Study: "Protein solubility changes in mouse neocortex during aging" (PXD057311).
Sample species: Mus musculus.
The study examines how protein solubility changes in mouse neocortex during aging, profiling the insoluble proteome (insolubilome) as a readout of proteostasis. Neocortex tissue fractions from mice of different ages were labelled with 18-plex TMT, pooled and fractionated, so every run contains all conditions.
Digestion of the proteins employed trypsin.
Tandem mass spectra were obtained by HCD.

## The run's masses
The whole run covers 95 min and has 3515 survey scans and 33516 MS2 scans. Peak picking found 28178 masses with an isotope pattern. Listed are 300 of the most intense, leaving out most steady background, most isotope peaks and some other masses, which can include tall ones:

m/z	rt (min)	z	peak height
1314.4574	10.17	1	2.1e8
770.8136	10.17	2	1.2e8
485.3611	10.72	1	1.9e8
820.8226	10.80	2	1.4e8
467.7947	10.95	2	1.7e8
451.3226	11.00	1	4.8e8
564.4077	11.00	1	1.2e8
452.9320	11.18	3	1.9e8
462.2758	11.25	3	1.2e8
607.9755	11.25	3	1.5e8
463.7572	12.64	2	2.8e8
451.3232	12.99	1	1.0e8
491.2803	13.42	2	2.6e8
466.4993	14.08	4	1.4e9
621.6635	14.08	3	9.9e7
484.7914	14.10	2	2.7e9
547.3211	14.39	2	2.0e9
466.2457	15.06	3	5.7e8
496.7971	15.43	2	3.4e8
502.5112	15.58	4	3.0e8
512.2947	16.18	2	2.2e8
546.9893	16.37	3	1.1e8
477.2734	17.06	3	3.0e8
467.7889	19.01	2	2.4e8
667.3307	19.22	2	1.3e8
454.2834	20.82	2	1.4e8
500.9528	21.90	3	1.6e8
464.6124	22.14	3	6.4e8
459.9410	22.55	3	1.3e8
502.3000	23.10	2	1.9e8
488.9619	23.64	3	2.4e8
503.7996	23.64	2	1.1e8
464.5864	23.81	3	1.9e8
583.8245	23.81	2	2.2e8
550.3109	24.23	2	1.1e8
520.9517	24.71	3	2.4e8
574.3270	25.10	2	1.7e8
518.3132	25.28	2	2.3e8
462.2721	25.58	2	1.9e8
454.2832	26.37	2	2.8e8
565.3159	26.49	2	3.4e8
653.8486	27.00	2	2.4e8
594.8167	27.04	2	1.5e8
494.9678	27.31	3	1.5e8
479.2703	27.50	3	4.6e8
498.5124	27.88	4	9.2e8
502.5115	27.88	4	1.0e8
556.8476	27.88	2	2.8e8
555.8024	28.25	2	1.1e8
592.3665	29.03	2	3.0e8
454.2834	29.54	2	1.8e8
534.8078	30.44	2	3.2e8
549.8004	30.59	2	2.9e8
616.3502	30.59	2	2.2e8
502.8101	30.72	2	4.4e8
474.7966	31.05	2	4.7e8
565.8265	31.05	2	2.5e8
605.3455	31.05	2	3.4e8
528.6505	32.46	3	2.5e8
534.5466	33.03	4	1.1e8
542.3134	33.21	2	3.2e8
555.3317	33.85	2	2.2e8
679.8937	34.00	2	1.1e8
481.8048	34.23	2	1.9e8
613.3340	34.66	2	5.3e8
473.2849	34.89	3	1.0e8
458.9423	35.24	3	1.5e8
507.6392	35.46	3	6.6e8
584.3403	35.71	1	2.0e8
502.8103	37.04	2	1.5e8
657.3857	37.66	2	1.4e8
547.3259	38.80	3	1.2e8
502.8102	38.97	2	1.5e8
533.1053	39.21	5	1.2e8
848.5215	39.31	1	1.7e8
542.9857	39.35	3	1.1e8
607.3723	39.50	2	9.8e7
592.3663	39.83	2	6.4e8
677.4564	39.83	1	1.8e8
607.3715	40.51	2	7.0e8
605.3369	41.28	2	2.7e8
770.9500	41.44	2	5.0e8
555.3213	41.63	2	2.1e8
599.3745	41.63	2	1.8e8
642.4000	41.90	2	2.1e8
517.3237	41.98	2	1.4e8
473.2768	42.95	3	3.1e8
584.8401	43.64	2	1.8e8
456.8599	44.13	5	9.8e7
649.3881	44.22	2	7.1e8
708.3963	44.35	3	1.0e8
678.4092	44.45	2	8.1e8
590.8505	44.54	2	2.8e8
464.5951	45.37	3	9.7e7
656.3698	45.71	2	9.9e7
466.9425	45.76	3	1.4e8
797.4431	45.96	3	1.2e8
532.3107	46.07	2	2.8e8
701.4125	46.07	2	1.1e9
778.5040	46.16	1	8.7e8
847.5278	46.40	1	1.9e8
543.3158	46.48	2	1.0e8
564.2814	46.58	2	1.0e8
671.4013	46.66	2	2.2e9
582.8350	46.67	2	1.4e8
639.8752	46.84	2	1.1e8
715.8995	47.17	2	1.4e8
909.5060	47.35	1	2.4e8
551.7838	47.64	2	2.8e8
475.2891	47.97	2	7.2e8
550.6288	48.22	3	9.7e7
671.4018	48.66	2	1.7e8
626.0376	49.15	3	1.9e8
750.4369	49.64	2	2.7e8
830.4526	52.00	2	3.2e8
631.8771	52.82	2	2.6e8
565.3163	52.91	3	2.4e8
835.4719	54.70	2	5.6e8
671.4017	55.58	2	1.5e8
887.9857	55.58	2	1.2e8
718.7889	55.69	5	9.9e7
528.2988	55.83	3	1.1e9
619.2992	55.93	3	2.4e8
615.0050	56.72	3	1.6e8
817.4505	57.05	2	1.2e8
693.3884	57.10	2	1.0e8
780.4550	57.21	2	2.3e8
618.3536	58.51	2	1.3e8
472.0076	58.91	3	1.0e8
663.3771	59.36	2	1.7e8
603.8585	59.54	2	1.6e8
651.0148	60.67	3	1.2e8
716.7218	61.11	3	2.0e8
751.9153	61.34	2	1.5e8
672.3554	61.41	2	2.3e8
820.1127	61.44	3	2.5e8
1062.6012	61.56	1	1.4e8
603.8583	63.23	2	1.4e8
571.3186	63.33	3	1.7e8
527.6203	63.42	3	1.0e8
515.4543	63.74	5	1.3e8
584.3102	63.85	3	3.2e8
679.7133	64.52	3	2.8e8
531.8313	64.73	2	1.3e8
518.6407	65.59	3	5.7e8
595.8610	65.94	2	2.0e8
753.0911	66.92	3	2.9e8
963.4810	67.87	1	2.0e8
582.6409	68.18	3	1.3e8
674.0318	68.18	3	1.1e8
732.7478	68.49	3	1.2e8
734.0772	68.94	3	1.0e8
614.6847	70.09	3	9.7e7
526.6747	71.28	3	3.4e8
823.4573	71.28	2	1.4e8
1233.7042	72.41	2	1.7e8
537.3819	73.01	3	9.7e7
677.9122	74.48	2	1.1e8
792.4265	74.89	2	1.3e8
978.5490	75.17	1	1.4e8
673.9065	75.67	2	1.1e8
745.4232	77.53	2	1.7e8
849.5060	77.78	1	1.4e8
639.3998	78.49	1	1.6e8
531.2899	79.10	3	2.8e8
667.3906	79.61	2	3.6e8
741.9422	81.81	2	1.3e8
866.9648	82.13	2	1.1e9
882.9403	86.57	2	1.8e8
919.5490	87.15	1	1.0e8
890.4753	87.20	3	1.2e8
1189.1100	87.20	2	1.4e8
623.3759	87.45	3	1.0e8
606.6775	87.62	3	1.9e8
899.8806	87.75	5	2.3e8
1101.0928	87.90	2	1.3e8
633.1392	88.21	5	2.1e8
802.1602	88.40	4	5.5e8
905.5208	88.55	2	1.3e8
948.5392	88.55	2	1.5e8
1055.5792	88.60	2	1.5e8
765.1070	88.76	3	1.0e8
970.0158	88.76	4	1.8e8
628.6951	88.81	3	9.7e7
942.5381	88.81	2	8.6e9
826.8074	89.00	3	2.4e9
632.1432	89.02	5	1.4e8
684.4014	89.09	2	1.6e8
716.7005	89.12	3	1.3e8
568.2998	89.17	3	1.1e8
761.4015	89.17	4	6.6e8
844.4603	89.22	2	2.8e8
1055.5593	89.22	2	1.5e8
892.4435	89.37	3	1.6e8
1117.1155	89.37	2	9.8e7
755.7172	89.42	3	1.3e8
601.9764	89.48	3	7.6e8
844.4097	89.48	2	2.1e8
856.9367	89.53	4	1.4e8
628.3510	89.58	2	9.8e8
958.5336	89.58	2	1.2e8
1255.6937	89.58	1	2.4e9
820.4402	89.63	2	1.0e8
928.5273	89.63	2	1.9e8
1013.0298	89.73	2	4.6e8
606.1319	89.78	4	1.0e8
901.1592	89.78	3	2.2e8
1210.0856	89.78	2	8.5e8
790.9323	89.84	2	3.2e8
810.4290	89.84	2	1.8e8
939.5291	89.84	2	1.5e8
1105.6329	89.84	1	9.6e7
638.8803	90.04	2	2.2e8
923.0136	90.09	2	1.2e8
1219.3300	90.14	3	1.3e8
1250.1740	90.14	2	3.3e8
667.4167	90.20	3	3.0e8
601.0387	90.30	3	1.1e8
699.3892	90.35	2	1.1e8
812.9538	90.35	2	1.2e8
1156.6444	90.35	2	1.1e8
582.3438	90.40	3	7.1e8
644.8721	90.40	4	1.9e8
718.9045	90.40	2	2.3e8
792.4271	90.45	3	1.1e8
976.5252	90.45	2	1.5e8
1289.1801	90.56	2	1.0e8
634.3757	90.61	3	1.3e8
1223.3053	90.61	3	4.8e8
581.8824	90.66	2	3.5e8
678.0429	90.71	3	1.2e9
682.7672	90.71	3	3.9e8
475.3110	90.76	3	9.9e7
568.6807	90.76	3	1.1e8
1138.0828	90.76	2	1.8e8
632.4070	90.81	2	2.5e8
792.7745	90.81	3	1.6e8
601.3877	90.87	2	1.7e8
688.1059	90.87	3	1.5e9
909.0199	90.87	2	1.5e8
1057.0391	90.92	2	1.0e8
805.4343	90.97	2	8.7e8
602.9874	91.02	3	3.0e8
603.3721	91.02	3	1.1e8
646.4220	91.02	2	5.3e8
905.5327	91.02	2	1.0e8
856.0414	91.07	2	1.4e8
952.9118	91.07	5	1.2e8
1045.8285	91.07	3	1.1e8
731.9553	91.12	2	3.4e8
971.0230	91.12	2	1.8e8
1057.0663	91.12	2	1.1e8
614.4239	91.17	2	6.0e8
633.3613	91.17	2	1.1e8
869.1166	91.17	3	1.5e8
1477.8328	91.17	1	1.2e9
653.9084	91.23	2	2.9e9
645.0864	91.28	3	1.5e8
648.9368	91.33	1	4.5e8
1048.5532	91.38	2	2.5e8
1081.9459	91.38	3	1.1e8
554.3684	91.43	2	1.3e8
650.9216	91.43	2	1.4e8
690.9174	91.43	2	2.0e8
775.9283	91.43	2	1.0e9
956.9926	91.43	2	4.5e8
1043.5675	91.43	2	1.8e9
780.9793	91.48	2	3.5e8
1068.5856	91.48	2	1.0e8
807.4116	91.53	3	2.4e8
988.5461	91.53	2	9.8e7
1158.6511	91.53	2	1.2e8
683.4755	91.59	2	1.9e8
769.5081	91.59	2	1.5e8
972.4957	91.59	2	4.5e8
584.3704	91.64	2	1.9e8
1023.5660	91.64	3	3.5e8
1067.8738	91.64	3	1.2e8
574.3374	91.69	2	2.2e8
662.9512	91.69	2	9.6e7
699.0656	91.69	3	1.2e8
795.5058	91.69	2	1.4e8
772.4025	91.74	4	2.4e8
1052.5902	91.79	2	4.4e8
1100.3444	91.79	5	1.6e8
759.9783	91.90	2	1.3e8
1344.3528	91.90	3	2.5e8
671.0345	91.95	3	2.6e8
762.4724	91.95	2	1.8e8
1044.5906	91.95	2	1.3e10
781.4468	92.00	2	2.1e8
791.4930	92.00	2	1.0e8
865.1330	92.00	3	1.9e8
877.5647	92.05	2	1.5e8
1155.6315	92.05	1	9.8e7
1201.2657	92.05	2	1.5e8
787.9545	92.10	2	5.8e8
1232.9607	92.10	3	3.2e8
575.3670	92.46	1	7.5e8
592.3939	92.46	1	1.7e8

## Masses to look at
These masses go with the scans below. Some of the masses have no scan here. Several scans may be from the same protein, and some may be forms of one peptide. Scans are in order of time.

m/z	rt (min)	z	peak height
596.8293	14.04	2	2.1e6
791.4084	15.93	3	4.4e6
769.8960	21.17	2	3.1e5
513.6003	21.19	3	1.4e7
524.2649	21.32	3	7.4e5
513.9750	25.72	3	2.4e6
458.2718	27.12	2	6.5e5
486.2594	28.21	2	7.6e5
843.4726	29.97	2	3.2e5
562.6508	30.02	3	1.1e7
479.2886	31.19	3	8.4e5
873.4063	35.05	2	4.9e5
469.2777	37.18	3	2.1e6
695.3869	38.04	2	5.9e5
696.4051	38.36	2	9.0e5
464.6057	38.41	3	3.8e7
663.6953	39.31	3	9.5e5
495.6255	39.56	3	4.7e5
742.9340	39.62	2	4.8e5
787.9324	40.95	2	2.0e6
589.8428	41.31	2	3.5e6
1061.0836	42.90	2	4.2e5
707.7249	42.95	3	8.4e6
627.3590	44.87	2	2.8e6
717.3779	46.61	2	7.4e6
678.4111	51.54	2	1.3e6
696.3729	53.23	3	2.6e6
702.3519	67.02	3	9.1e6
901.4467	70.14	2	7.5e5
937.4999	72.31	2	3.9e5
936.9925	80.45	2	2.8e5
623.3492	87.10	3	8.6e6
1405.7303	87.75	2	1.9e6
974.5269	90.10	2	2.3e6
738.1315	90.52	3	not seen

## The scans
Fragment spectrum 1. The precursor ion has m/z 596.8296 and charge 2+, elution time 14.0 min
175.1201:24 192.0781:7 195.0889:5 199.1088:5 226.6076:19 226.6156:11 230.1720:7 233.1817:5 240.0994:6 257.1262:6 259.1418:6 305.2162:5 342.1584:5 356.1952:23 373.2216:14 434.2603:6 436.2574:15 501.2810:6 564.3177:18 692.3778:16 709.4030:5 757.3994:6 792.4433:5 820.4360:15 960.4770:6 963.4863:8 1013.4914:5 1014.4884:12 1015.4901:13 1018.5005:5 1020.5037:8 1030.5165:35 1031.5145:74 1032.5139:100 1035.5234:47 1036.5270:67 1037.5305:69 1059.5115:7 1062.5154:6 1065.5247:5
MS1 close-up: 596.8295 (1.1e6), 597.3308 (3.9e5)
Peaks accounted for: 175.12 = y1; 373.22 = y3; 501.28 = y4; 757.40 = y6; 436.26 = b1; 564.32 = b2; 692.38 = b3; 820.44 = b4; 259.14 = y2-NH3; 356.20 = y3-NH3; 792.44 = a4; 305.22 = tag ion
Hits:
1) [TMTpro]-MQQQPTR [99%]

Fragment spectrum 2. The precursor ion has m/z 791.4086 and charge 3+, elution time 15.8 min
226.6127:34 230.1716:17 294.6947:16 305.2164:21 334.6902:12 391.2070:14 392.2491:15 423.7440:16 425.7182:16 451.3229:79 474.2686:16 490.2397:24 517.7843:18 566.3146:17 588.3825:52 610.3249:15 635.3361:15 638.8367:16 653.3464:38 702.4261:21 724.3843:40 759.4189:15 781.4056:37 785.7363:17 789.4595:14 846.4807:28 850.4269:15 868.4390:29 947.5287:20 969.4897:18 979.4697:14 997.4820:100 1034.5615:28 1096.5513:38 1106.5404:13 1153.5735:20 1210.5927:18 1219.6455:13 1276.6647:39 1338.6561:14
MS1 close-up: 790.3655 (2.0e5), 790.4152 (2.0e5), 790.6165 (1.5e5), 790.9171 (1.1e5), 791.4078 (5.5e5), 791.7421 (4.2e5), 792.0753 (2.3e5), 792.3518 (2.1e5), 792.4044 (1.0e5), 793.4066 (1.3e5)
Peaks accounted for: 451.32 = y1; 588.38 = y2; 294.69 = y2 2+; 702.43 = y3; 789.46 = y4; 846.48 = y5; 423.74 = y5 2+; 947.53 = y6; 474.27 = y6 2+; 1034.56 = y7; 517.78 = y7 2+; 1219.65 = y9; 610.32 = y9 2+; 1276.66 = y10; 638.84 = y10 2+; 392.25 = b1; 566.31 = b3; 653.35 = b4; 724.38 = b5; 781.41 = b6; 868.44 = b7; 997.48 = b8; 1096.55 = b9; 1153.57 = b10; 1210.59 = b11; 1338.66 = b12; 635.34 = b4-H2O; 850.43 = b7-H2O; 979.47 = b8-H2O; 969.49 = a8; 785.74 = prec-NH3 3+; 305.22 = tag ion
Hits:
1) [TMTpro]-SSSSAGSEVGGQSTGSNHK[TMTpro] [99%]

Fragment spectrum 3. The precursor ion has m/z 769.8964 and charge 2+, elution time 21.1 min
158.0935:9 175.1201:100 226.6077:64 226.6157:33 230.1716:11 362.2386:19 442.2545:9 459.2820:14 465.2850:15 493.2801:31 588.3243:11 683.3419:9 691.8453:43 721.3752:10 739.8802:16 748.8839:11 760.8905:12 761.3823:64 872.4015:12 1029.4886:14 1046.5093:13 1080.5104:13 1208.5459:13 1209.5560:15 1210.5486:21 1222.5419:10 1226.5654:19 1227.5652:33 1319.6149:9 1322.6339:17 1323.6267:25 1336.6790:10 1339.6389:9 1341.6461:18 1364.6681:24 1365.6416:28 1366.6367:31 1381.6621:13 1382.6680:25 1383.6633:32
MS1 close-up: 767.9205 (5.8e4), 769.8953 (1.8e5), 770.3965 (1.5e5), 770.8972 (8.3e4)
Peaks accounted for: 175.12 = y1; 459.28 = y3; 588.32 = y4; 1046.51 = y8; 362.24 = b1; 493.28 = b2; 721.38 = b4; 1080.51 = b7; 1364.67 = b9; 158.09 = y1-NH3; 442.25 = y3-NH3; 1029.49 = y8-NH3; 465.29 = a2; 1336.68 = a9; 760.89 = prec-H2O 2+; 761.38 = prec-NH3 2+
Hits:
1) [TMTpro]-GMPMTEEQRR [99%]

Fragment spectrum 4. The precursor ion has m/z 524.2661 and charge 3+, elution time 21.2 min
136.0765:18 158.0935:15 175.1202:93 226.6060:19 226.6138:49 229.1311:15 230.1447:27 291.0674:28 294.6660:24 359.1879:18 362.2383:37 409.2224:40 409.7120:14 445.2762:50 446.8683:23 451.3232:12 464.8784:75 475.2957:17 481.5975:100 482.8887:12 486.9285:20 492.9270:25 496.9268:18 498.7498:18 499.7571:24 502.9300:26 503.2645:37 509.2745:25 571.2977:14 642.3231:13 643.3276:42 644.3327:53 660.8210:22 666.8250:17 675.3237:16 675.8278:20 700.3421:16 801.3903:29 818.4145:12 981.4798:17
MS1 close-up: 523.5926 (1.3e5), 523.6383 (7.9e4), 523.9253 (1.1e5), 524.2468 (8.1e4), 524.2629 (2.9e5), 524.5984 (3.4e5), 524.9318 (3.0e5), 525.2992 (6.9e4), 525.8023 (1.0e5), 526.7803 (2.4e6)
Peaks accounted for: 175.12 = y1; 230.14 = y3 2+; 294.67 = y4 2+; 359.19 = y5 2+; 818.41 = y6; 409.71 = y6 2+; 362.24 = b1; 509.27 = b2; 158.09 = y1-NH3; 571.30 = y4-NH3; 700.34 = y5-NH3; 801.39 = y6-NH3; 445.28 = b2-CH4SO; 502.93 = prec-CH4SO 3+; 503.26 = prec-CH4SO 3+ iso1
Hits:
1) [TMTpro]-GM[Oxidation]PM[Oxidation]TEEQRR [90%]

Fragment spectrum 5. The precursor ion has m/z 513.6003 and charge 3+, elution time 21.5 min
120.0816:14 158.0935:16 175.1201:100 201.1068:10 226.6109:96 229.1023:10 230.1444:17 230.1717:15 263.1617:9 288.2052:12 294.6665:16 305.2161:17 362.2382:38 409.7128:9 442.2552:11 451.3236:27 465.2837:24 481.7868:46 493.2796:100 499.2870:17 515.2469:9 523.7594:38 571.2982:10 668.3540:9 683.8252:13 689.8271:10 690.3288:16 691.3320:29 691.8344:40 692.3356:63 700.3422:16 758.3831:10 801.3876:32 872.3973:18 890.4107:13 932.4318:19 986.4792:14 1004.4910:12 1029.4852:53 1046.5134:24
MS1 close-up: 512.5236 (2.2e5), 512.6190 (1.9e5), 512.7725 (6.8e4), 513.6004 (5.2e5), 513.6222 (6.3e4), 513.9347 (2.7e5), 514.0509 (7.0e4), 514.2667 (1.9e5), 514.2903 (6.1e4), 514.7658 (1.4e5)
The same neutral mass as scan 3, at another charge and at about the same time. Shared peaks include that scan's b1, b2, y1 and y8.
Peaks accounted for: 175.12 = y1; 230.14 = y3 2+; 294.67 = y4 2+; 409.71 = y6 2+; 1046.51 = y8; 523.76 = y8 2+; 362.24 = b1; 493.28 = b2; 158.09 = y1-NH3; 442.26 = y3-NH3; 571.30 = y4-NH3; 700.34 = y5-NH3; 801.39 = y6-NH3; 932.43 = y7-NH3; 1029.49 = y8-NH3; 515.25 = y8-NH3 2+; 465.28 = a2; 201.11 = int MP-CO; 229.10 = int MP; 305.22 = tag ion
Hits:
1) [TMTpro]-GMPMTEEQRR [99%]

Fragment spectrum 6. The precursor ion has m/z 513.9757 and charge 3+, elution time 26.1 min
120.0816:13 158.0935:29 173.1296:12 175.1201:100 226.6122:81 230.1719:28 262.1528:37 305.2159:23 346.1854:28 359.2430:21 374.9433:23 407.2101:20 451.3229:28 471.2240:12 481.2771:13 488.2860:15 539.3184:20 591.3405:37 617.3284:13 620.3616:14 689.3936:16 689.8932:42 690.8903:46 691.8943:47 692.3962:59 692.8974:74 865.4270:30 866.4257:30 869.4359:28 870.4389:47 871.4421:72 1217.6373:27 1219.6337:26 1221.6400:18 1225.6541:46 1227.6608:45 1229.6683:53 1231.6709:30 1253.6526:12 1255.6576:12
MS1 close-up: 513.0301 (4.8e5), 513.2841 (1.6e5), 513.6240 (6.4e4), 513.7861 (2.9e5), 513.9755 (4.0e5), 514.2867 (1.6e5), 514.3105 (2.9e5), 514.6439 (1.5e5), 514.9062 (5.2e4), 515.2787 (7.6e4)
Peaks accounted for: 175.12 = y1; 359.24 = y3; 488.29 = y4; 617.33 = y5; 591.34 = b5 2+; 158.09 = y1-NH3; 305.22 = tag ion
Hits:
1) [TMTpro]-GK[TMTpro]EEEIAR [99%]

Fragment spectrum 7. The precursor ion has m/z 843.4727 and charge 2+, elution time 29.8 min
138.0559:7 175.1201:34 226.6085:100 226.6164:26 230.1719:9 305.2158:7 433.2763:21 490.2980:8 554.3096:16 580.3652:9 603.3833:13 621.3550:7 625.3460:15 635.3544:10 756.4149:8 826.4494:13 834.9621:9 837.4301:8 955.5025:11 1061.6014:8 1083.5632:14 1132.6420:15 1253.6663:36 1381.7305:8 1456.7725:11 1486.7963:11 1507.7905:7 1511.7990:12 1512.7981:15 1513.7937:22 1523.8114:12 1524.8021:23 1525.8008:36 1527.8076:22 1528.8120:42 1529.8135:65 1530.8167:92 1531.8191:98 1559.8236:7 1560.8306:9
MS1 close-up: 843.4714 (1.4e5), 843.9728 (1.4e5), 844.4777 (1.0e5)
Peaks accounted for: 175.12 = y1; 554.31 = y4; 625.35 = y5; 955.50 = y8; 1083.56 = y9; 1253.67 = y11; 433.28 = b1; 490.30 = b2; 603.38 = b3; 1061.60 = b7; 1132.64 = b8; 635.35 = b9 2+; 756.41 = b11 2+; 837.43 = y7-NH3; 834.96 = prec-NH3 2+; 305.22 = tag ion
Hits:
1) [TMTpro]-QGLQTTQAHLER [99%]

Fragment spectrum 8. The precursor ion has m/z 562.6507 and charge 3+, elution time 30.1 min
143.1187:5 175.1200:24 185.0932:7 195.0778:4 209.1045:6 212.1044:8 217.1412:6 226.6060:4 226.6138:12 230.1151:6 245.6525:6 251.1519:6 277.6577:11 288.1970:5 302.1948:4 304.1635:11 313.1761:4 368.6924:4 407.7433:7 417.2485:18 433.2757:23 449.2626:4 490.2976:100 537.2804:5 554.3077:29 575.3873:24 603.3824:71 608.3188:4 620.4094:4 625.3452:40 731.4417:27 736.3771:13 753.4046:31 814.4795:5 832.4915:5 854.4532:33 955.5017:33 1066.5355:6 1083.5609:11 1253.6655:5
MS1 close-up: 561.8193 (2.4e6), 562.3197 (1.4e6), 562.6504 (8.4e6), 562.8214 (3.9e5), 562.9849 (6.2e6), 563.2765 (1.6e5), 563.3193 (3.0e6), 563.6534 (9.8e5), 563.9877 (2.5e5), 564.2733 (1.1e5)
Same neutral mass as scan 7, at another charge and at about the same time. Recurring here: that scan's b2, b3, y1, y4, y5, y8, y9 and y11.
Peaks accounted for: 175.12 = y1; 304.16 = y2; 417.25 = y3; 554.31 = y4; 277.66 = y4 2+; 625.35 = y5; 313.18 = y5 2+; 753.40 = y6; 854.45 = y7; 955.50 = y8; 1083.56 = y9; 1253.67 = y11; 433.28 = b1; 490.30 = b2; 603.38 = b3; 731.44 = b4; 832.49 = b5; 537.28 = y4-NH3; 608.32 = y5-NH3; 736.38 = y6-NH3; 368.69 = y6-NH3 2+; 1066.54 = y9-NH3; 814.48 = b5-H2O; 575.39 = a3; 209.10 = int AH; 212.10 = int QT-H2O; 230.12 = int QT; 251.15 = int HL
Hits:
1) [TMTpro]-QGLQTTQAHLER [99%]

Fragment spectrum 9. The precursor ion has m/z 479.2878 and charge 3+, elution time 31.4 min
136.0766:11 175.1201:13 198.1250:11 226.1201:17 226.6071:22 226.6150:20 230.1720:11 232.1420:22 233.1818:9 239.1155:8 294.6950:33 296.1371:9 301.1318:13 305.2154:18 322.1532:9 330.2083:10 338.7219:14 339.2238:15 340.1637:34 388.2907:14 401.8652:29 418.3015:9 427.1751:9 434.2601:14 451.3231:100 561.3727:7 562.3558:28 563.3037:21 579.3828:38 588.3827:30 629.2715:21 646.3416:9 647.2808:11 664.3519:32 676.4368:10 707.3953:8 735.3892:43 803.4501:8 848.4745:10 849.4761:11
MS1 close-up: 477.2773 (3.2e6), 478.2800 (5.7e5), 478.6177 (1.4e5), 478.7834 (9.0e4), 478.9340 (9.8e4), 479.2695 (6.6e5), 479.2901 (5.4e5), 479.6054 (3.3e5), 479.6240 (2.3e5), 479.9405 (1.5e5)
Peaks accounted for: 451.32 = y1; 588.38 = y2; 294.70 = y2 2+; 434.26 = b1; 563.30 = b2; 664.35 = b3; 735.39 = b4; 848.47 = b5; 646.34 = b3-H2O; 707.40 = a4; 305.22 = tag ion
Hits:
1) [TMTpro]-EETAIHK[TMTpro] [99%]

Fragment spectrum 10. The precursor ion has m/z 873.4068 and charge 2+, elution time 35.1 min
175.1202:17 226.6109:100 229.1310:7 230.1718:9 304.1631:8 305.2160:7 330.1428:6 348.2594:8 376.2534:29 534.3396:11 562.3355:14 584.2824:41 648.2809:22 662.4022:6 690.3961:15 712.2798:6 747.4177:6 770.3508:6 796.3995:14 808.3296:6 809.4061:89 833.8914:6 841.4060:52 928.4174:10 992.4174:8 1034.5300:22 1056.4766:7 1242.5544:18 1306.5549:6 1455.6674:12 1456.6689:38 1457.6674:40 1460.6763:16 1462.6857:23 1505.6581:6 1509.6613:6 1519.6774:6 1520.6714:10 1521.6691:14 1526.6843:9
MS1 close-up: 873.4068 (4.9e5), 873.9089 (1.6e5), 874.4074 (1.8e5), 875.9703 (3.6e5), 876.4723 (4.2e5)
Peaks accounted for: 175.12 = y1; 304.16 = y2; 712.28 = y6; 376.25 = b1; 562.34 = b2; 690.40 = b3; 747.42 = b4; 1034.53 = b7; 648.28 = y6-CH4SO; 992.42 = y10-CH4SO; 1306.55 = y12-CH4SO; 348.26 = a1; 534.34 = a2; 662.40 = a3; 841.41 = prec-CH4SO 2+; 305.22 = tag ion
Hits:
1) [TMTpro]-AWQGTADGGM[Oxidation]M[Oxidation]ER [99%]

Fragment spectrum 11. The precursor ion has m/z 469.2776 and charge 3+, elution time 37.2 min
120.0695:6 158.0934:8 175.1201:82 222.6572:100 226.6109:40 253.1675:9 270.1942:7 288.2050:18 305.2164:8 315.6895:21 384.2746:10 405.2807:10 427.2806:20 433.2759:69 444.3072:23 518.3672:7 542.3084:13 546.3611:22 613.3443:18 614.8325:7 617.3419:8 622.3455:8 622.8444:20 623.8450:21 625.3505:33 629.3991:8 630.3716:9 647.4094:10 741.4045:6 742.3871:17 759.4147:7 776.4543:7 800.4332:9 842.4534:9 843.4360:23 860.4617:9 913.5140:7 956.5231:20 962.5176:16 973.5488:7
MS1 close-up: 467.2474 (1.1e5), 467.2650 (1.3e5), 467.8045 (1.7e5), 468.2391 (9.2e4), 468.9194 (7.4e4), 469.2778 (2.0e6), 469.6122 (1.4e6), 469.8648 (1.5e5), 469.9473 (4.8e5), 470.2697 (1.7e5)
Peaks accounted for: 175.12 = y1; 444.31 = y3; 222.66 = y3 2+; 630.37 = y5; 315.69 = y5 2+; 759.41 = y6; 860.46 = y7; 973.55 = y8; 433.28 = b1; 546.36 = b2; 647.41 = b3; 776.45 = b4; 962.52 = b6; 158.09 = y1-NH3; 427.28 = y3-NH3; 542.31 = y4-NH3; 613.34 = y5-NH3; 741.40 = y6-H2O; 742.39 = y6-NH3; 842.45 = y7-H2O; 843.44 = y7-NH3; 956.52 = y8-NH3; 629.40 = b3-H2O; 405.28 = a1; 518.37 = a2; 270.19 = int LR; 305.22 = tag ion
Hits:
1) [TMTpro]-QLTEADLRR [99%]

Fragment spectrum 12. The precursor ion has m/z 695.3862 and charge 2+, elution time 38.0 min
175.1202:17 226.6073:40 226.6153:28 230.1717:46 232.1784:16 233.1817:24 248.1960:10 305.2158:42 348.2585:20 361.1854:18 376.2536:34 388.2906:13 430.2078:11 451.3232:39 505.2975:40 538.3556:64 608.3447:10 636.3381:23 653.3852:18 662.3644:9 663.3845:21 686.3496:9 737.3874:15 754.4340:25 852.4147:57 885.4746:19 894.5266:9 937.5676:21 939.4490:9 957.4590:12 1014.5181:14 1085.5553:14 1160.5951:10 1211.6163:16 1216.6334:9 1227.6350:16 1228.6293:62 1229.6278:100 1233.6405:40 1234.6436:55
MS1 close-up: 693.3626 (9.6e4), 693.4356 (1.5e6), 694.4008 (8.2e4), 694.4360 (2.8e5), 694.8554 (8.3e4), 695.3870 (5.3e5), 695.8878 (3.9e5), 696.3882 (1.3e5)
Peaks accounted for: 451.32 = y1; 538.36 = y2; 653.39 = y3; 754.43 = y4; 885.47 = y5; 1014.52 = y6; 376.25 = b1; 505.30 = b2; 636.34 = b3; 737.39 = b4; 852.41 = b5; 939.45 = b6; 348.26 = a1; 608.34 = a3; 305.22 = tag ion
Hits:
1) [TMTpro]-AEMTDSK[TMTpro] [99%]

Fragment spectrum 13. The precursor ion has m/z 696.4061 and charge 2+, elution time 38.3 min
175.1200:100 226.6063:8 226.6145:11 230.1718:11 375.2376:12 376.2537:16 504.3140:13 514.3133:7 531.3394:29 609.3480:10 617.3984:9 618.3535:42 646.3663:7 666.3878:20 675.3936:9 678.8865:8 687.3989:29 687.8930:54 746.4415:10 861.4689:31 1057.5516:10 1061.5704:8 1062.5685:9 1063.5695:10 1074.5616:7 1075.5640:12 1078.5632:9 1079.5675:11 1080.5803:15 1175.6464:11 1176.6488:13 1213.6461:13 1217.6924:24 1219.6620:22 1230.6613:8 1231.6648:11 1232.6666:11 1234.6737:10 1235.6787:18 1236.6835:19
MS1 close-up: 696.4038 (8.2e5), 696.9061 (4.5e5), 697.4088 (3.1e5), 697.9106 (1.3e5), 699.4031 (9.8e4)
Peaks accounted for: 175.12 = y1; 531.34 = y4; 646.37 = y5; 376.25 = b1; 504.31 = b2; 617.40 = b3; 746.44 = b4; 861.47 = b5; 1217.69 = b8; 609.35 = b8 2+; 514.31 = y4-NH3; 687.40 = prec-H2O 2+; 687.89 = prec-NH3 2+
Hits:
1) [TMTpro]-AQIEDSLRR [99%]

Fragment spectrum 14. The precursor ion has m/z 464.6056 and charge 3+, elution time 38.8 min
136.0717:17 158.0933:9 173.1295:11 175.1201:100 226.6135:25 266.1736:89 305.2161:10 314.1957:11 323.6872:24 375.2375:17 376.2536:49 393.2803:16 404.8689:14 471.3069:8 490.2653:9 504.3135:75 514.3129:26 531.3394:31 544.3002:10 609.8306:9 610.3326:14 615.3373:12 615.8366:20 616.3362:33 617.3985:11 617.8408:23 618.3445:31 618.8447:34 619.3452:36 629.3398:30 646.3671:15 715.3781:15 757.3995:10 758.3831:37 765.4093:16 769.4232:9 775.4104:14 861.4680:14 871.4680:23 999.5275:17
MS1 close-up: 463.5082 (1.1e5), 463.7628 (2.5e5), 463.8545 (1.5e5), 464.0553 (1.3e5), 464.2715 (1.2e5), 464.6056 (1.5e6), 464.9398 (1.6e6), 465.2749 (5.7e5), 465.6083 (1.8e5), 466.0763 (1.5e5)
Same neutral mass as scan 13, in a different charge state and at about the same time. Shared peaks include that scan's b1, b2, b3, b5, y1, y4 and y5.
Peaks accounted for: 175.12 = y1; 531.34 = y4; 266.17 = y4 2+; 646.37 = y5; 323.69 = y5 2+; 775.41 = y6; 376.25 = b1; 504.31 = b2; 617.40 = b3; 861.47 = b5; 158.09 = y1-NH3; 314.20 = y2-NH3; 514.31 = y4-NH3; 629.34 = y5-NH3; 757.40 = y6-H2O; 758.38 = y6-NH3; 871.47 = y7-NH3; 999.53 = y8-NH3; 305.22 = tag ion
Hits:
1) [TMTpro]-AQIEDSLRR [99%]

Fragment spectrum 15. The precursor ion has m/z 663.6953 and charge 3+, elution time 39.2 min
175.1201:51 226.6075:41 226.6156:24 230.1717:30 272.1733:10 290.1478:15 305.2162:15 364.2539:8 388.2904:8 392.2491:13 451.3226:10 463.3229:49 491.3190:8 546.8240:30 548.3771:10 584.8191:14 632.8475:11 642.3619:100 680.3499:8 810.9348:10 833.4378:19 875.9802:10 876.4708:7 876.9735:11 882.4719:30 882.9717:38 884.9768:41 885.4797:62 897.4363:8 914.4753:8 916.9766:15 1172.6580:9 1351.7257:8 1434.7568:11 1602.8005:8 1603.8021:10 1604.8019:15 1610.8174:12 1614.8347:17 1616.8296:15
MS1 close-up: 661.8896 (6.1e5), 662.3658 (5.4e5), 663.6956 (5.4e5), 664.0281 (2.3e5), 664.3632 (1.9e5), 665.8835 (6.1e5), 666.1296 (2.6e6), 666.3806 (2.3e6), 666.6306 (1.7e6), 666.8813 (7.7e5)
Peaks accounted for: 175.12 = y1; 290.15 = y2; 546.82 = y6 2+; 632.85 = y8 2+; 1351.73 = y9; 392.25 = b1; 491.32 = b2; 897.44 = b6; 1434.76 = y10-CH4SO; 833.44 = b6-CH4SO; 364.25 = a1; 463.32 = a2; 642.36 = prec-CH4SO 3+; 305.22 = tag ion
Hits:
1) [TMTpro]-SVM[Oxidation]SGDQLK[TMTpro]EDR [99%]

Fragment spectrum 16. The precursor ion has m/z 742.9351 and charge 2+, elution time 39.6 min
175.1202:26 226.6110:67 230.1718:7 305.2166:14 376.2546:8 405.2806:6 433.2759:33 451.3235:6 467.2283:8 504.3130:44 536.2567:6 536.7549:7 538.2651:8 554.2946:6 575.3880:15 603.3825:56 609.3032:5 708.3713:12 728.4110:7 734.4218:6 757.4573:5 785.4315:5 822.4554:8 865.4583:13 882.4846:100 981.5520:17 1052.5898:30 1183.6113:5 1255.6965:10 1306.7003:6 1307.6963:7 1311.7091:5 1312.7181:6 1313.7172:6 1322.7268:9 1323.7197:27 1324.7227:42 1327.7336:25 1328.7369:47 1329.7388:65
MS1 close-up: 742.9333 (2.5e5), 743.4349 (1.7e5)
Peaks accounted for: 175.12 = y1; 728.41 = y7; 785.43 = y8; 882.48 = y9; 981.55 = y10; 1052.59 = y11; 433.28 = b1; 504.31 = b2; 603.38 = b3; 757.46 = b5; 865.46 = y9-NH3; 405.28 = a1; 575.39 = a3; 734.42 = prec-NH3 2+; 467.23 = int PGPSQ; 538.27 = int PGPSQA; 554.29 = int PSQAAV; 305.22 = tag ion
Hits:
1) [TMTpro]-QAVPGPSQAAVR [99%]

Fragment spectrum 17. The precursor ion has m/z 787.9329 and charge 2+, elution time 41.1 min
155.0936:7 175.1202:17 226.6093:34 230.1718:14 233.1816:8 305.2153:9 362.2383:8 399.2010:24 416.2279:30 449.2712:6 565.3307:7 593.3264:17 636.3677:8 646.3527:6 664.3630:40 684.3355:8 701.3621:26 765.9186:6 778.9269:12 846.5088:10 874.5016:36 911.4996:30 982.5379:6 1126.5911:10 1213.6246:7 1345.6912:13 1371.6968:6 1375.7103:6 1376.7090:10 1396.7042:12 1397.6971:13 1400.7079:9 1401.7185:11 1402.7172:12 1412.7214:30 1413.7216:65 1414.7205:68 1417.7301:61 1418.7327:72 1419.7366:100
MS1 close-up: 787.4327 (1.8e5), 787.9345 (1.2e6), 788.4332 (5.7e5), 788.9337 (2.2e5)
Peaks accounted for: 175.12 = y1; 416.23 = y4; 701.36 = y7; 911.50 = y9; 982.54 = y10; 1126.59 = y12; 1213.62 = y13; 362.24 = b1; 449.27 = b2; 593.33 = b4; 664.36 = b5; 874.50 = b7; 399.20 = y4-NH3; 684.34 = y7-NH3; 646.35 = b5-H2O; 565.33 = a4; 636.37 = a5; 846.51 = a7; 778.93 = prec-H2O 2+; 305.22 = tag ion
Hits:
1) [TMTpro]-GSGSAPLPSTPGSR [99%]

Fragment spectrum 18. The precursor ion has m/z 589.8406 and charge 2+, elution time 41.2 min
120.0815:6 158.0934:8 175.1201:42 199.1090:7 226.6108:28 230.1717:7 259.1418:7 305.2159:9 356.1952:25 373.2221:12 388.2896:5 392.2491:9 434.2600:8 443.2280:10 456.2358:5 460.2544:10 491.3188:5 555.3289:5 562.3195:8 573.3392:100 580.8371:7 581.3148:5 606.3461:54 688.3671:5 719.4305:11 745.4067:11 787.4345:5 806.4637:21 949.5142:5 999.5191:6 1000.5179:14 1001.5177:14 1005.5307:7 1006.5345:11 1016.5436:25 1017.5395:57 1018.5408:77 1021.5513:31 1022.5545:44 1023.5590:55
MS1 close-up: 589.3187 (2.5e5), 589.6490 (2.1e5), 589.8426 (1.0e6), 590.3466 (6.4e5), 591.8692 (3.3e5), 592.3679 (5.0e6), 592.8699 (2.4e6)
Peaks accounted for: 175.12 = y1; 373.22 = y3; 460.25 = y4; 573.34 = y5; 688.37 = y6; 787.43 = y7; 392.25 = b1; 491.32 = b2; 606.35 = b3; 719.43 = b4; 806.46 = b5; 158.09 = y1-NH3; 259.14 = y2-NH3; 356.20 = y3-NH3; 443.23 = y4-NH3; 555.33 = y5-H2O; 580.84 = prec-H2O 2+; 199.11 = int PT; 305.22 = tag ion
Hits:
1) [TMTpro]-SVDISPTR [99%]

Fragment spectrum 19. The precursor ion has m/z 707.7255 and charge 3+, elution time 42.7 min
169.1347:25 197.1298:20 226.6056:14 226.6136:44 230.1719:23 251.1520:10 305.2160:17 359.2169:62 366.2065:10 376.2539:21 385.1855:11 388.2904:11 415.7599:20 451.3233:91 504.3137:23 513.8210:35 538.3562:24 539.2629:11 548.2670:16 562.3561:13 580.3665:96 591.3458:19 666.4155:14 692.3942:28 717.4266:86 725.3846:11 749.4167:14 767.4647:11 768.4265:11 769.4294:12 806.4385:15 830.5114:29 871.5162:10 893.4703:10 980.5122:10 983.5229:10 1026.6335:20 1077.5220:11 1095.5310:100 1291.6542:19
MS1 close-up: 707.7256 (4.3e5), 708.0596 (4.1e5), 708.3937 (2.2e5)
Peaks accounted for: 451.32 = y1; 580.37 = y2; 717.43 = y3; 359.22 = y3 2+; 830.51 = y4; 415.76 = y4 2+; 1026.63 = y6; 513.82 = y6 2+; 376.25 = b1; 504.31 = b2; 591.35 = b3; 692.39 = b4; 749.42 = b5; 806.44 = b6; 893.47 = b7; 980.51 = b8; 1095.53 = b9; 1291.65 = b11; 562.36 = y2-H2O; 1077.52 = b9-H2O; 169.13 = int PV-CO; 197.13 = int PV; 251.15 = int LH; 305.22 = tag ion
Hits:
1) [TMTpro]-AQSTGGSSDPVLHEK[TMTpro] [99%]

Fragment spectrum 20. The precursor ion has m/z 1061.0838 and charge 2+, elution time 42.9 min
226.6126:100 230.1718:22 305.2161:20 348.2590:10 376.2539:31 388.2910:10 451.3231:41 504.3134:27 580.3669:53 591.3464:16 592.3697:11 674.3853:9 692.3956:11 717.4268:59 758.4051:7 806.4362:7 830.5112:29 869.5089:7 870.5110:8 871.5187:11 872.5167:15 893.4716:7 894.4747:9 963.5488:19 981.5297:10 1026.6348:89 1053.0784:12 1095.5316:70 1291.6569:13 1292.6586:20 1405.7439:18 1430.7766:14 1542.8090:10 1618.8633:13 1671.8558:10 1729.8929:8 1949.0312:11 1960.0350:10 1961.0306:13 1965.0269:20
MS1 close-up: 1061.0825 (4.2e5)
Same neutral mass as scan 19, at another charge and at about the same time. Shared peaks include scan 19's b7, b9, b11, y1, y2, y3, y4 and y6.
Peaks accounted for: 451.32 = y1; 580.37 = y2; 717.43 = y3; 830.51 = y4; 1026.63 = y6; 376.25 = b1; 504.31 = b2; 591.35 = b3; 692.40 = b4; 806.44 = b6; 893.47 = b7; 1095.53 = b9; 1291.66 = b11; 674.39 = b4-H2O; 348.26 = a1; 305.22 = tag ion
Hits:
1) [TMTpro]-AQSTGGSSDPVLHEK[TMTpro] [99%]

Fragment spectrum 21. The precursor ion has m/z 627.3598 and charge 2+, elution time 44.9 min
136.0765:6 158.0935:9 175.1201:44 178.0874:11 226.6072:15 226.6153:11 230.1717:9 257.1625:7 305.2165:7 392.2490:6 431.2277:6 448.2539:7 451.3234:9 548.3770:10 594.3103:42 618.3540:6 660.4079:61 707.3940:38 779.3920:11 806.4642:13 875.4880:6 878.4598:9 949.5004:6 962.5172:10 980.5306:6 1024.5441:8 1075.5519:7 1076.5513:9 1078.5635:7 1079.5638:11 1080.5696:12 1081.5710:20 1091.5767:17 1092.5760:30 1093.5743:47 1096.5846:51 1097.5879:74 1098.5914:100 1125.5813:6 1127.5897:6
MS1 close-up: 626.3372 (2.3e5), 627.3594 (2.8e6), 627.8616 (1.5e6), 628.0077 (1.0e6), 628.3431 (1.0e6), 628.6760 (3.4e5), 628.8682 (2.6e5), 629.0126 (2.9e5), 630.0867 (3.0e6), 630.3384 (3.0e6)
Peaks accounted for: 175.12 = y1; 448.25 = y4; 660.41 = y6; 392.25 = b1; 594.31 = b3; 707.39 = b4; 806.46 = b5; 980.53 = b7; 158.09 = y1-NH3; 257.16 = y2-NH3; 431.23 = y4-NH3; 875.49 = b6-H2O; 962.52 = b7-H2O; 618.35 = prec-H2O 2+; 305.22 = tag ion
Hits:
1) [TMTpro]-SSDIVSSVR [99%]

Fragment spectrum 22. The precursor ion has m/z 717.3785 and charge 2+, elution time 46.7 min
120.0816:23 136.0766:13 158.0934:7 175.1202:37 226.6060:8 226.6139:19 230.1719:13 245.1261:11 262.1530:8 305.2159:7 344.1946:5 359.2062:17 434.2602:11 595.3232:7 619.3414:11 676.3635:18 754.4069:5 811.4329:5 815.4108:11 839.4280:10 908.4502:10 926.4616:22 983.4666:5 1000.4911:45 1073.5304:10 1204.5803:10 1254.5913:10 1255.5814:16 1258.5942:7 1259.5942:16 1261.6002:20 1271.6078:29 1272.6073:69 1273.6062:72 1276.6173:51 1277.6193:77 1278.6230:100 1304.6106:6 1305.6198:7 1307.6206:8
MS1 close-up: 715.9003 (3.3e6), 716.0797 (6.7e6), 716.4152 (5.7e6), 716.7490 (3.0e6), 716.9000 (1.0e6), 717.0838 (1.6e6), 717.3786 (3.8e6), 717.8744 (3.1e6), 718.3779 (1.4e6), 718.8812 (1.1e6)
Peaks accounted for: 175.12 = y1; 262.15 = y2; 595.32 = y5; 815.41 = y7; 1000.49 = y9; 434.26 = b1; 619.34 = b3; 676.36 = b4; 839.43 = b5; 926.46 = b6; 1073.53 = b7; 158.09 = y1-NH3; 245.13 = y2-NH3; 344.19 = y3-NH3; 983.47 = y9-NH3; 908.45 = b6-H2O; 811.43 = a5; 120.08 = immonium F; 136.08 = immonium Y; 305.22 = tag ion
Hits:
1) [TMTpro]-EGQGYSFVSR [99%]

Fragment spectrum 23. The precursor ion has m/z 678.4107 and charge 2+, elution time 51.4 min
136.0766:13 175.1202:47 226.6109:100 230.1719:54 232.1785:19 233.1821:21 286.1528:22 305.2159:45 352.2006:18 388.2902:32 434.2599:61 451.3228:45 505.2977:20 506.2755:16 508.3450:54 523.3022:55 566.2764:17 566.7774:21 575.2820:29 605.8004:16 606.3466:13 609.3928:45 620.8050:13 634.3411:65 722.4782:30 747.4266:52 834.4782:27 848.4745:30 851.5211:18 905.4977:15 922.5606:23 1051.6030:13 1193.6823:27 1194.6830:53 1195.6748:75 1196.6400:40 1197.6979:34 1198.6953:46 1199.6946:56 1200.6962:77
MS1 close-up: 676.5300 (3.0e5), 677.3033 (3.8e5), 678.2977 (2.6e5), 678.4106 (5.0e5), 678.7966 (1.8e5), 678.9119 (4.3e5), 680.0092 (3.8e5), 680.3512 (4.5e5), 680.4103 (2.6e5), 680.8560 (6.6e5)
Peaks accounted for: 451.32 = y1; 508.35 = y2; 609.39 = y3; 722.48 = y4; 851.52 = y5; 922.56 = y6; 434.26 = b1; 505.30 = b2; 634.34 = b3; 747.43 = b4; 848.47 = b5; 905.50 = b6; 606.35 = a3; 305.22 = tag ion
Hits:
1) [TMTpro]-EAELTGK[TMTpro] [99%]

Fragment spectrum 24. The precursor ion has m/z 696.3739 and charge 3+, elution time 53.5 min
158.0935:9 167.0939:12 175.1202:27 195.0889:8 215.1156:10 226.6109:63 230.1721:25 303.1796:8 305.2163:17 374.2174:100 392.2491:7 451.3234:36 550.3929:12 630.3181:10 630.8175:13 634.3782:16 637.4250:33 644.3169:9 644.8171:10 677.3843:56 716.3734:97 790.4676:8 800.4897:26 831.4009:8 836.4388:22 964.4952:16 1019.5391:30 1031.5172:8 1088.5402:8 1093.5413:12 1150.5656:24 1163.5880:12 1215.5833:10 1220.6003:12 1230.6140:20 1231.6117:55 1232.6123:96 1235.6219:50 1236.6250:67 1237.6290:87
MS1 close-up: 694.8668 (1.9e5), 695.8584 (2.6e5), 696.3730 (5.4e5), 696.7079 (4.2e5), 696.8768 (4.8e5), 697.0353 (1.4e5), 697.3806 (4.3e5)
Peaks accounted for: 451.32 = y1; 550.39 = y2; 637.43 = y3; 800.49 = y4; 392.25 = b1; 634.38 = b3; 836.44 = b5; 964.50 = b6; 1093.54 = b7; 1150.57 = b8; 644.32 = b9 2+; 305.22 = tag ion; 644.82 = b9 2+ iso1
Hits:
1) [TMTpro]-SLESDQEGHYSVK[TMTpro] [99%]

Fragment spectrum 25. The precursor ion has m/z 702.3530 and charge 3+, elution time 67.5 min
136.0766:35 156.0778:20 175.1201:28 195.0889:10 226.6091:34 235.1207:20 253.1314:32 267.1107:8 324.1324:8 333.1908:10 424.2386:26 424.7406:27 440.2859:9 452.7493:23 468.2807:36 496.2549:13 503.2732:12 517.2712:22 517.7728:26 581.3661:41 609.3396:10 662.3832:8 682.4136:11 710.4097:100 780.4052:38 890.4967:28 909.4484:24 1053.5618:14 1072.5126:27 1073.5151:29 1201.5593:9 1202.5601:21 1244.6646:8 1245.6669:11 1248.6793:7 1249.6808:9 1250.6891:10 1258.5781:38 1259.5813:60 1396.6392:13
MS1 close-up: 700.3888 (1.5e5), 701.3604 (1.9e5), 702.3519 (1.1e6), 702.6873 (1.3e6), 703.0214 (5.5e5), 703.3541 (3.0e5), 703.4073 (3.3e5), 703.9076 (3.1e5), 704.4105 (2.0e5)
Peaks accounted for: 175.12 = y1; 333.19 = y3; 496.25 = y4; 609.34 = y5; 780.41 = y7; 909.45 = y8; 1072.51 = y9; 1201.56 = y10; 1258.58 = y11; 468.28 = b1; 581.37 = b2; 710.41 = b3; 424.24 = b4 2+; 452.75 = b5 2+; 517.27 = b6 2+; 440.29 = a1; 682.41 = a3; 195.09 = int HG; 267.11 = int EH; 324.13 = int EHG; 136.08 = immonium Y; 424.74 = b4 2+ iso1; 517.77 = b6 2+ iso1; 1073.52 = y9 iso1
Hits:
1) [TMTpro]-YLEHGEYEGNLYGTR [99%]

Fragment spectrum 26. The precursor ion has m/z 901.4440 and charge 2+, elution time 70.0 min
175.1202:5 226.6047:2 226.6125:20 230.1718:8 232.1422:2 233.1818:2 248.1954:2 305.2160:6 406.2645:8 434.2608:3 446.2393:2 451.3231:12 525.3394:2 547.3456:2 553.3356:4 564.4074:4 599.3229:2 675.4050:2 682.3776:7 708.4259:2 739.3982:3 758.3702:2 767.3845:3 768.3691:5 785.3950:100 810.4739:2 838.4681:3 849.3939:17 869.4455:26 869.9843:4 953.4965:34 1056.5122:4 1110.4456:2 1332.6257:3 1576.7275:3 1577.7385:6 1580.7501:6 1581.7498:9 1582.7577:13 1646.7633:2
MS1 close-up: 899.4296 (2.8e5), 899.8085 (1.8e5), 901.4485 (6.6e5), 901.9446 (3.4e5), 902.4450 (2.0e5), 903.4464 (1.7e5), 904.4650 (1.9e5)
Peaks accounted for: 175.12 = y1; 849.39 = y7; 406.26 = b1; 553.34 = b2; 682.38 = b3; 739.40 = b4; 838.47 = b5; 953.50 = b6; 446.24 = y4-CH4SO; 785.40 = y7-CH4SO; 1056.51 = y10-CH4SO; 1332.63 = y12-CH4SO; 525.34 = a2; 810.47 = a5; 869.45 = prec-CH4SO 2+; 305.22 = tag ion
Hits:
1) [TMTpro]-TFEGVDPQNTSM[Oxidation]R [99%]

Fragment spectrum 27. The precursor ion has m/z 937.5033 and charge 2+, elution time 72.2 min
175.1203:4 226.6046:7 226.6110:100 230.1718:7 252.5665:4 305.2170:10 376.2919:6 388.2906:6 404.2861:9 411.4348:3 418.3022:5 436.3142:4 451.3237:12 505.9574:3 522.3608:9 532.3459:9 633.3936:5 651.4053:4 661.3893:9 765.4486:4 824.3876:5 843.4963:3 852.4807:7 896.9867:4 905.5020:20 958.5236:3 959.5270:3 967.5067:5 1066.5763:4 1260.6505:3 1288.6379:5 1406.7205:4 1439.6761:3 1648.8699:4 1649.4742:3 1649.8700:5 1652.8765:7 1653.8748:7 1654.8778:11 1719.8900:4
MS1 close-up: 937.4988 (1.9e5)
Peaks accounted for: 451.32 = y1; 522.36 = y2; 651.41 = y3; 765.45 = y4; 852.48 = y5; 967.51 = y6; 1066.58 = y7; 404.29 = b1; 532.35 = b2; 661.39 = b3; 1406.72 = y10-CH4SO; 843.50 = b5-CH4SO; 958.52 = b6-CH4SO; 1288.64 = b9-CH4SO; 376.29 = a1; 633.39 = a3; 905.50 = prec-CH4SO 2+; 305.22 = tag ion; 959.53 = b6-CH4SO iso1
Hits:
1) [TMTpro]-VQEM[Oxidation]VDSNEAK[TMTpro] [99%]

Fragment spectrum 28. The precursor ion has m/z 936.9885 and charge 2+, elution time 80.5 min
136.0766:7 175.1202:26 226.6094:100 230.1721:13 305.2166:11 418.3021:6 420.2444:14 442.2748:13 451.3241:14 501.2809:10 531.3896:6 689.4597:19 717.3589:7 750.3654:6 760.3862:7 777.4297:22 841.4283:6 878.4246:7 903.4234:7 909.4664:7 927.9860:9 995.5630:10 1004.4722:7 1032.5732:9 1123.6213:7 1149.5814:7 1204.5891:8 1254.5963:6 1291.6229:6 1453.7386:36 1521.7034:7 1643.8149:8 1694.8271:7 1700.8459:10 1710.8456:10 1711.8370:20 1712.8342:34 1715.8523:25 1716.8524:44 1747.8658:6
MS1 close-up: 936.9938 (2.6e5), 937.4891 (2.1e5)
Peaks accounted for: 175.12 = y1; 995.56 = y9; 1123.62 = y10; 1453.74 = y13; 420.24 = b1; 750.37 = b4; 878.42 = b5; 1149.58 = b8; 927.99 = prec-H2O 2+; 136.08 = immonium Y; 305.22 = tag ion
Hits:
1) [TMTpro]-DSNEQTGLYSLSVR [90%]

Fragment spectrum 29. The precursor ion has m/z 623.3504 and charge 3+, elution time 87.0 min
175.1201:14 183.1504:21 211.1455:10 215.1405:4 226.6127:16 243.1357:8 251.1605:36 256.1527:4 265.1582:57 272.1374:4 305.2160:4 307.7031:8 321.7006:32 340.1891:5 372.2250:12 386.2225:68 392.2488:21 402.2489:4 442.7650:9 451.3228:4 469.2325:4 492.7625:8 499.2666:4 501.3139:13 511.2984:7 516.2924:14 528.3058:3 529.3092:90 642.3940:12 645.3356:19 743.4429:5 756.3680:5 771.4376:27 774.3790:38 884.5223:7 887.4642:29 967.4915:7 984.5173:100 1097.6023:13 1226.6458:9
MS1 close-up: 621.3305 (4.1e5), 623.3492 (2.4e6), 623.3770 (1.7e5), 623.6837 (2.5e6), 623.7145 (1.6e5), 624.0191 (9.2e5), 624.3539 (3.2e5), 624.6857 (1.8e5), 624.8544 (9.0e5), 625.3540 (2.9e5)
Peaks accounted for: 175.12 = y1; 402.25 = y3; 516.29 = y4; 645.34 = y5; 774.38 = y6; 887.46 = y7; 984.52 = y8; 492.76 = y8 2+; 1097.60 = y9; 1226.65 = y10; 392.25 = b1; 529.31 = b2; 265.16 = b2 2+; 642.39 = b3; 321.70 = b3 2+; 771.44 = b4; 386.22 = b4 2+; 884.52 = b5; 442.77 = b5 2+; 272.14 = y2-NH3; 499.27 = y4-NH3; 756.37 = y6-H2O; 967.49 = y8-NH3; 511.30 = b2-H2O; 256.15 = b2-H2O 2+; 501.31 = a2; 743.44 = a4; 183.15 = int LP-CO; 211.15 = int LP; 215.14 = int LE-CO; 243.14 = int LE; 340.19 = int ELP; 469.23 = int PLEE; 305.22 = tag ion
Hits:
1) [TMTpro]-SHLELPLEENLNR [99%]

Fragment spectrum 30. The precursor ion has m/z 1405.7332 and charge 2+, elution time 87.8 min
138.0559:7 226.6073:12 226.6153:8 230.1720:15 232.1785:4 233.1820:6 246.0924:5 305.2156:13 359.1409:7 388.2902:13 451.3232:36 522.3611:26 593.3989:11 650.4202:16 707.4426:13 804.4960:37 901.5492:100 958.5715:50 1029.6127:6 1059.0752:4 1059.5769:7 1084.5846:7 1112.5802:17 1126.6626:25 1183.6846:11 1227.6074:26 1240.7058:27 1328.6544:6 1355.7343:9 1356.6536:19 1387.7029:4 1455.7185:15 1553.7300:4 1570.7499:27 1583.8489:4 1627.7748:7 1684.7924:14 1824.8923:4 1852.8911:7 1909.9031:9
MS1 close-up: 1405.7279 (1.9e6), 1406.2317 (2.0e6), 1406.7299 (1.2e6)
Peaks accounted for: 451.32 = y1; 522.36 = y2; 593.40 = y3; 650.42 = y4; 707.44 = y5; 804.50 = y6; 901.55 = y7; 958.57 = y8; 1029.61 = y9; 1126.66 = y10; 1183.68 = y11; 1240.71 = y12; 1355.73 = y13; 1583.85 = y15; 359.14 = b3; 1112.58 = b7; 1227.61 = b8; 1356.65 = b9; 1455.72 = b10; 1570.75 = b11; 1627.77 = b12; 1684.79 = b13; 1852.89 = b15; 1909.90 = b16; 1553.73 = b11-NH3; 1084.58 = a7; 1328.65 = a9; 1824.89 = a15; 246.09 = int MN; 305.22 = tag ion
Hits:
1) [Acetyl]-AMNYSAK[TMTpro]DEVDGGPAGPPGGAAK[TMTpro] [99%]

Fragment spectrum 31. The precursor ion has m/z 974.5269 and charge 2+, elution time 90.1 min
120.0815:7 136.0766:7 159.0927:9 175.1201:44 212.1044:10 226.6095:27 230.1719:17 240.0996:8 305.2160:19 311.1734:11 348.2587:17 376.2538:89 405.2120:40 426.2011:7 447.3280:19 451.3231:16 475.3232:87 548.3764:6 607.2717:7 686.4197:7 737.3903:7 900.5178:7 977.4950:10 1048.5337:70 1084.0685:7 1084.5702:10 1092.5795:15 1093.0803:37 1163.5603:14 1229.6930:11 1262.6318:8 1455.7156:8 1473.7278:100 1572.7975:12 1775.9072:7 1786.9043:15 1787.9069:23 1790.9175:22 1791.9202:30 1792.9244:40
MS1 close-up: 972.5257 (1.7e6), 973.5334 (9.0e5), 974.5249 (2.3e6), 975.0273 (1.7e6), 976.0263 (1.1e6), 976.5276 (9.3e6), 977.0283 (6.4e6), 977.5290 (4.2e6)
Peaks accounted for: 175.12 = y1; 405.21 = y3; 607.27 = y5; 977.50 = y9; 1048.53 = y10; 1163.56 = y11; 1262.63 = y12; 1473.73 = y14; 1572.80 = y15; 376.25 = b1; 475.32 = b2; 686.42 = b4; 900.52 = b6; 1455.72 = y14-H2O; 348.26 = a1; 447.33 = a2; 212.10 = int PN; 311.17 = int VPN; 426.20 = int PNVD; 305.22 = tag ion
Hits:
1) [TMTpro]-AVPNVDAGSIISDTER [99%]

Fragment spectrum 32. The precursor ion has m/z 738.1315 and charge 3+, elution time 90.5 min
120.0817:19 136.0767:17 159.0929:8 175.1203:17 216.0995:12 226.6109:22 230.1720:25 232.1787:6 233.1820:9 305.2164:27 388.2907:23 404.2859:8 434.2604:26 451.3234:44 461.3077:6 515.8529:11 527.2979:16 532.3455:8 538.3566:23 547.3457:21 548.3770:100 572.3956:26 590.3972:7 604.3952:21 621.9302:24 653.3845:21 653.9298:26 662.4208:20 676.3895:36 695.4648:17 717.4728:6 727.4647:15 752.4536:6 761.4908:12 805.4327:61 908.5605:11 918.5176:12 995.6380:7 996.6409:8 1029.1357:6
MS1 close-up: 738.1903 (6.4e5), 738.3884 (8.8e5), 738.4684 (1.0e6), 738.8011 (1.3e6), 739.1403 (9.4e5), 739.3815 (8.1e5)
Peaks accounted for: 451.32 = y1; 548.38 = y2; 461.31 = b2; 676.39 = b4; 159.09 = immonium W; 305.22 = tag ion
Hits:
1) [TMTpro]-GVQSLWGSLK[TMTpro]PK[TMTpro] [90%]

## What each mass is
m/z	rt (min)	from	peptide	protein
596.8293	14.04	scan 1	[TMTpro]-MQQQPTR	Abcf3
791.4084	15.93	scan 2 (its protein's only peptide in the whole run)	[TMTpro]-SSSSAGSEVGGQSTGSNHK[TMTpro]	Tnrc6b (rests on one peptide)
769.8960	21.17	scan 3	[TMTpro]-GMPMTEEQRR	Nbea
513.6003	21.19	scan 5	[TMTpro]-GMPMTEEQRR	Nbea
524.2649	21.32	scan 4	[TMTpro]-GM[Oxidation]PM[Oxidation]TEEQRR	Nbea
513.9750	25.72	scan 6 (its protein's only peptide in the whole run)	[TMTpro]-GK[TMTpro]EEEIAR	Tcea2 (rests on one peptide)
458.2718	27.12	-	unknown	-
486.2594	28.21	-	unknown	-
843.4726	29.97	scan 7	[TMTpro]-QGLQTTQAHLER	Gapvd1
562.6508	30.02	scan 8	[TMTpro]-QGLQTTQAHLER	Gapvd1
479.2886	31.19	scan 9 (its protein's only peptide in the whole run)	[TMTpro]-EETAIHK[TMTpro]	Pcdh9 (rests on one peptide)
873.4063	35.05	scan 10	[TMTpro]-AWQGTADGGM[Oxidation]M[Oxidation]ER	Safb
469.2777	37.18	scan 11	[TMTpro]-QLTEADLRR	Mpp2
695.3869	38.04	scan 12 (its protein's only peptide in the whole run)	[TMTpro]-AEMTDSK[TMTpro]	Smg7 (rests on one peptide)
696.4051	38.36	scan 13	[TMTpro]-AQIEDSLRR	Ccdc124
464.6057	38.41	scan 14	[TMTpro]-AQIEDSLRR	Ccdc124
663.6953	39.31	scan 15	[TMTpro]-SVM[Oxidation]SGDQLK[TMTpro]EDR	Gapvd1
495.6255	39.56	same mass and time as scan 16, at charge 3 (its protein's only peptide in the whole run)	[TMTpro]-QAVPGPSQAAVR	Zdbf2 (rests on one peptide)
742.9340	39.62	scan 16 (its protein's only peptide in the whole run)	[TMTpro]-QAVPGPSQAAVR	Zdbf2 (rests on one peptide)
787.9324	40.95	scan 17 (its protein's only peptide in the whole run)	[TMTpro]-GSGSAPLPSTPGSR	Ppp1r3d (rests on one peptide)
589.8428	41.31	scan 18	[TMTpro]-SVDISPTR	Frmd4a
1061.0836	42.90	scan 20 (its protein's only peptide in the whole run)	[TMTpro]-AQSTGGSSDPVLHEK[TMTpro]	Golga3 (rests on one peptide)
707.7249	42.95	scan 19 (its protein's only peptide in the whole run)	[TMTpro]-AQSTGGSSDPVLHEK[TMTpro]	Golga3 (rests on one peptide)
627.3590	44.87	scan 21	[TMTpro]-SSDIVSSVR	Gapvd1
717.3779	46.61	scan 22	[TMTpro]-EGQGYSFVSR	Mpp2
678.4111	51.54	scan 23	[TMTpro]-EAELTGK[TMTpro]	Frmd4a
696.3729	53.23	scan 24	[TMTpro]-SLESDQEGHYSVK[TMTpro]	Frmd4a
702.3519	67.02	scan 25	[TMTpro]-YLEHGEYEGNLYGTR	Mpp2
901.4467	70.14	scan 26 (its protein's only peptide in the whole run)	[TMTpro]-TFEGVDPQNTSM[Oxidation]R	Gdi1 (rests on one peptide)
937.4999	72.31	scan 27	[TMTpro]-VQEM[Oxidation]VDSNEAK[TMTpro]	Gapvd1
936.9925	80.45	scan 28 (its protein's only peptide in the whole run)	[TMTpro]-DSNEQTGLYSLSVR	Dapp1 (rests on one peptide)
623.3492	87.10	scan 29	[TMTpro]-SHLELPLEENLNR	Ccdc124
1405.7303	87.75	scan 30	[Acetyl]-AMNYSAK[TMTpro]DEVDGGPAGPPGGAAK[TMTpro]	Tmem30a
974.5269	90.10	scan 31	[TMTpro]-AVPNVDAGSIISDTER	Nbea
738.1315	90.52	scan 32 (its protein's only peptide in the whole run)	[TMTpro]-GVQSLWGSLK[TMTpro]PK[TMTpro]	Apbb1 (rests on one peptide)

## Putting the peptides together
- Scans 3, 4, 5 and 31: 2 peptides of Neurobeachin (Nbea, Q9EPN1). These scans cover residues 1241-1256 and 1299-1308 of its 2936 residues.
- Scans 7, 8, 15, 21 and 27: 4 peptides of GTPase-activating protein and VPS9 domain-containing protein 1 (Gapvd1, Q6PAR5). These scans cover residues 247-257, 423-434, 902-910 and 1202-1213 of its 1458 residues.
- Scans 11, 22 and 25: 3 peptides of MAGUK p55 subfamily member 2 (Mpp2, Q9WV34). These scans cover residues 395-404, 416-430 and 492-500 of its 552 residues.
- Scans 13, 14 and 29: 2 peptides of Coiled-coil domain-containing protein 124 (Ccdc124, Q9D8X2). These scans cover residues 97-105 and 117-129 of its 217 residues.
- Scans 18, 23 and 24: 3 peptides of FERM domain-containing protein 4A (Frmd4a, Q8BIE6). These scans cover residues 401-407, 675-682 and 834-846 of its 1020 residues.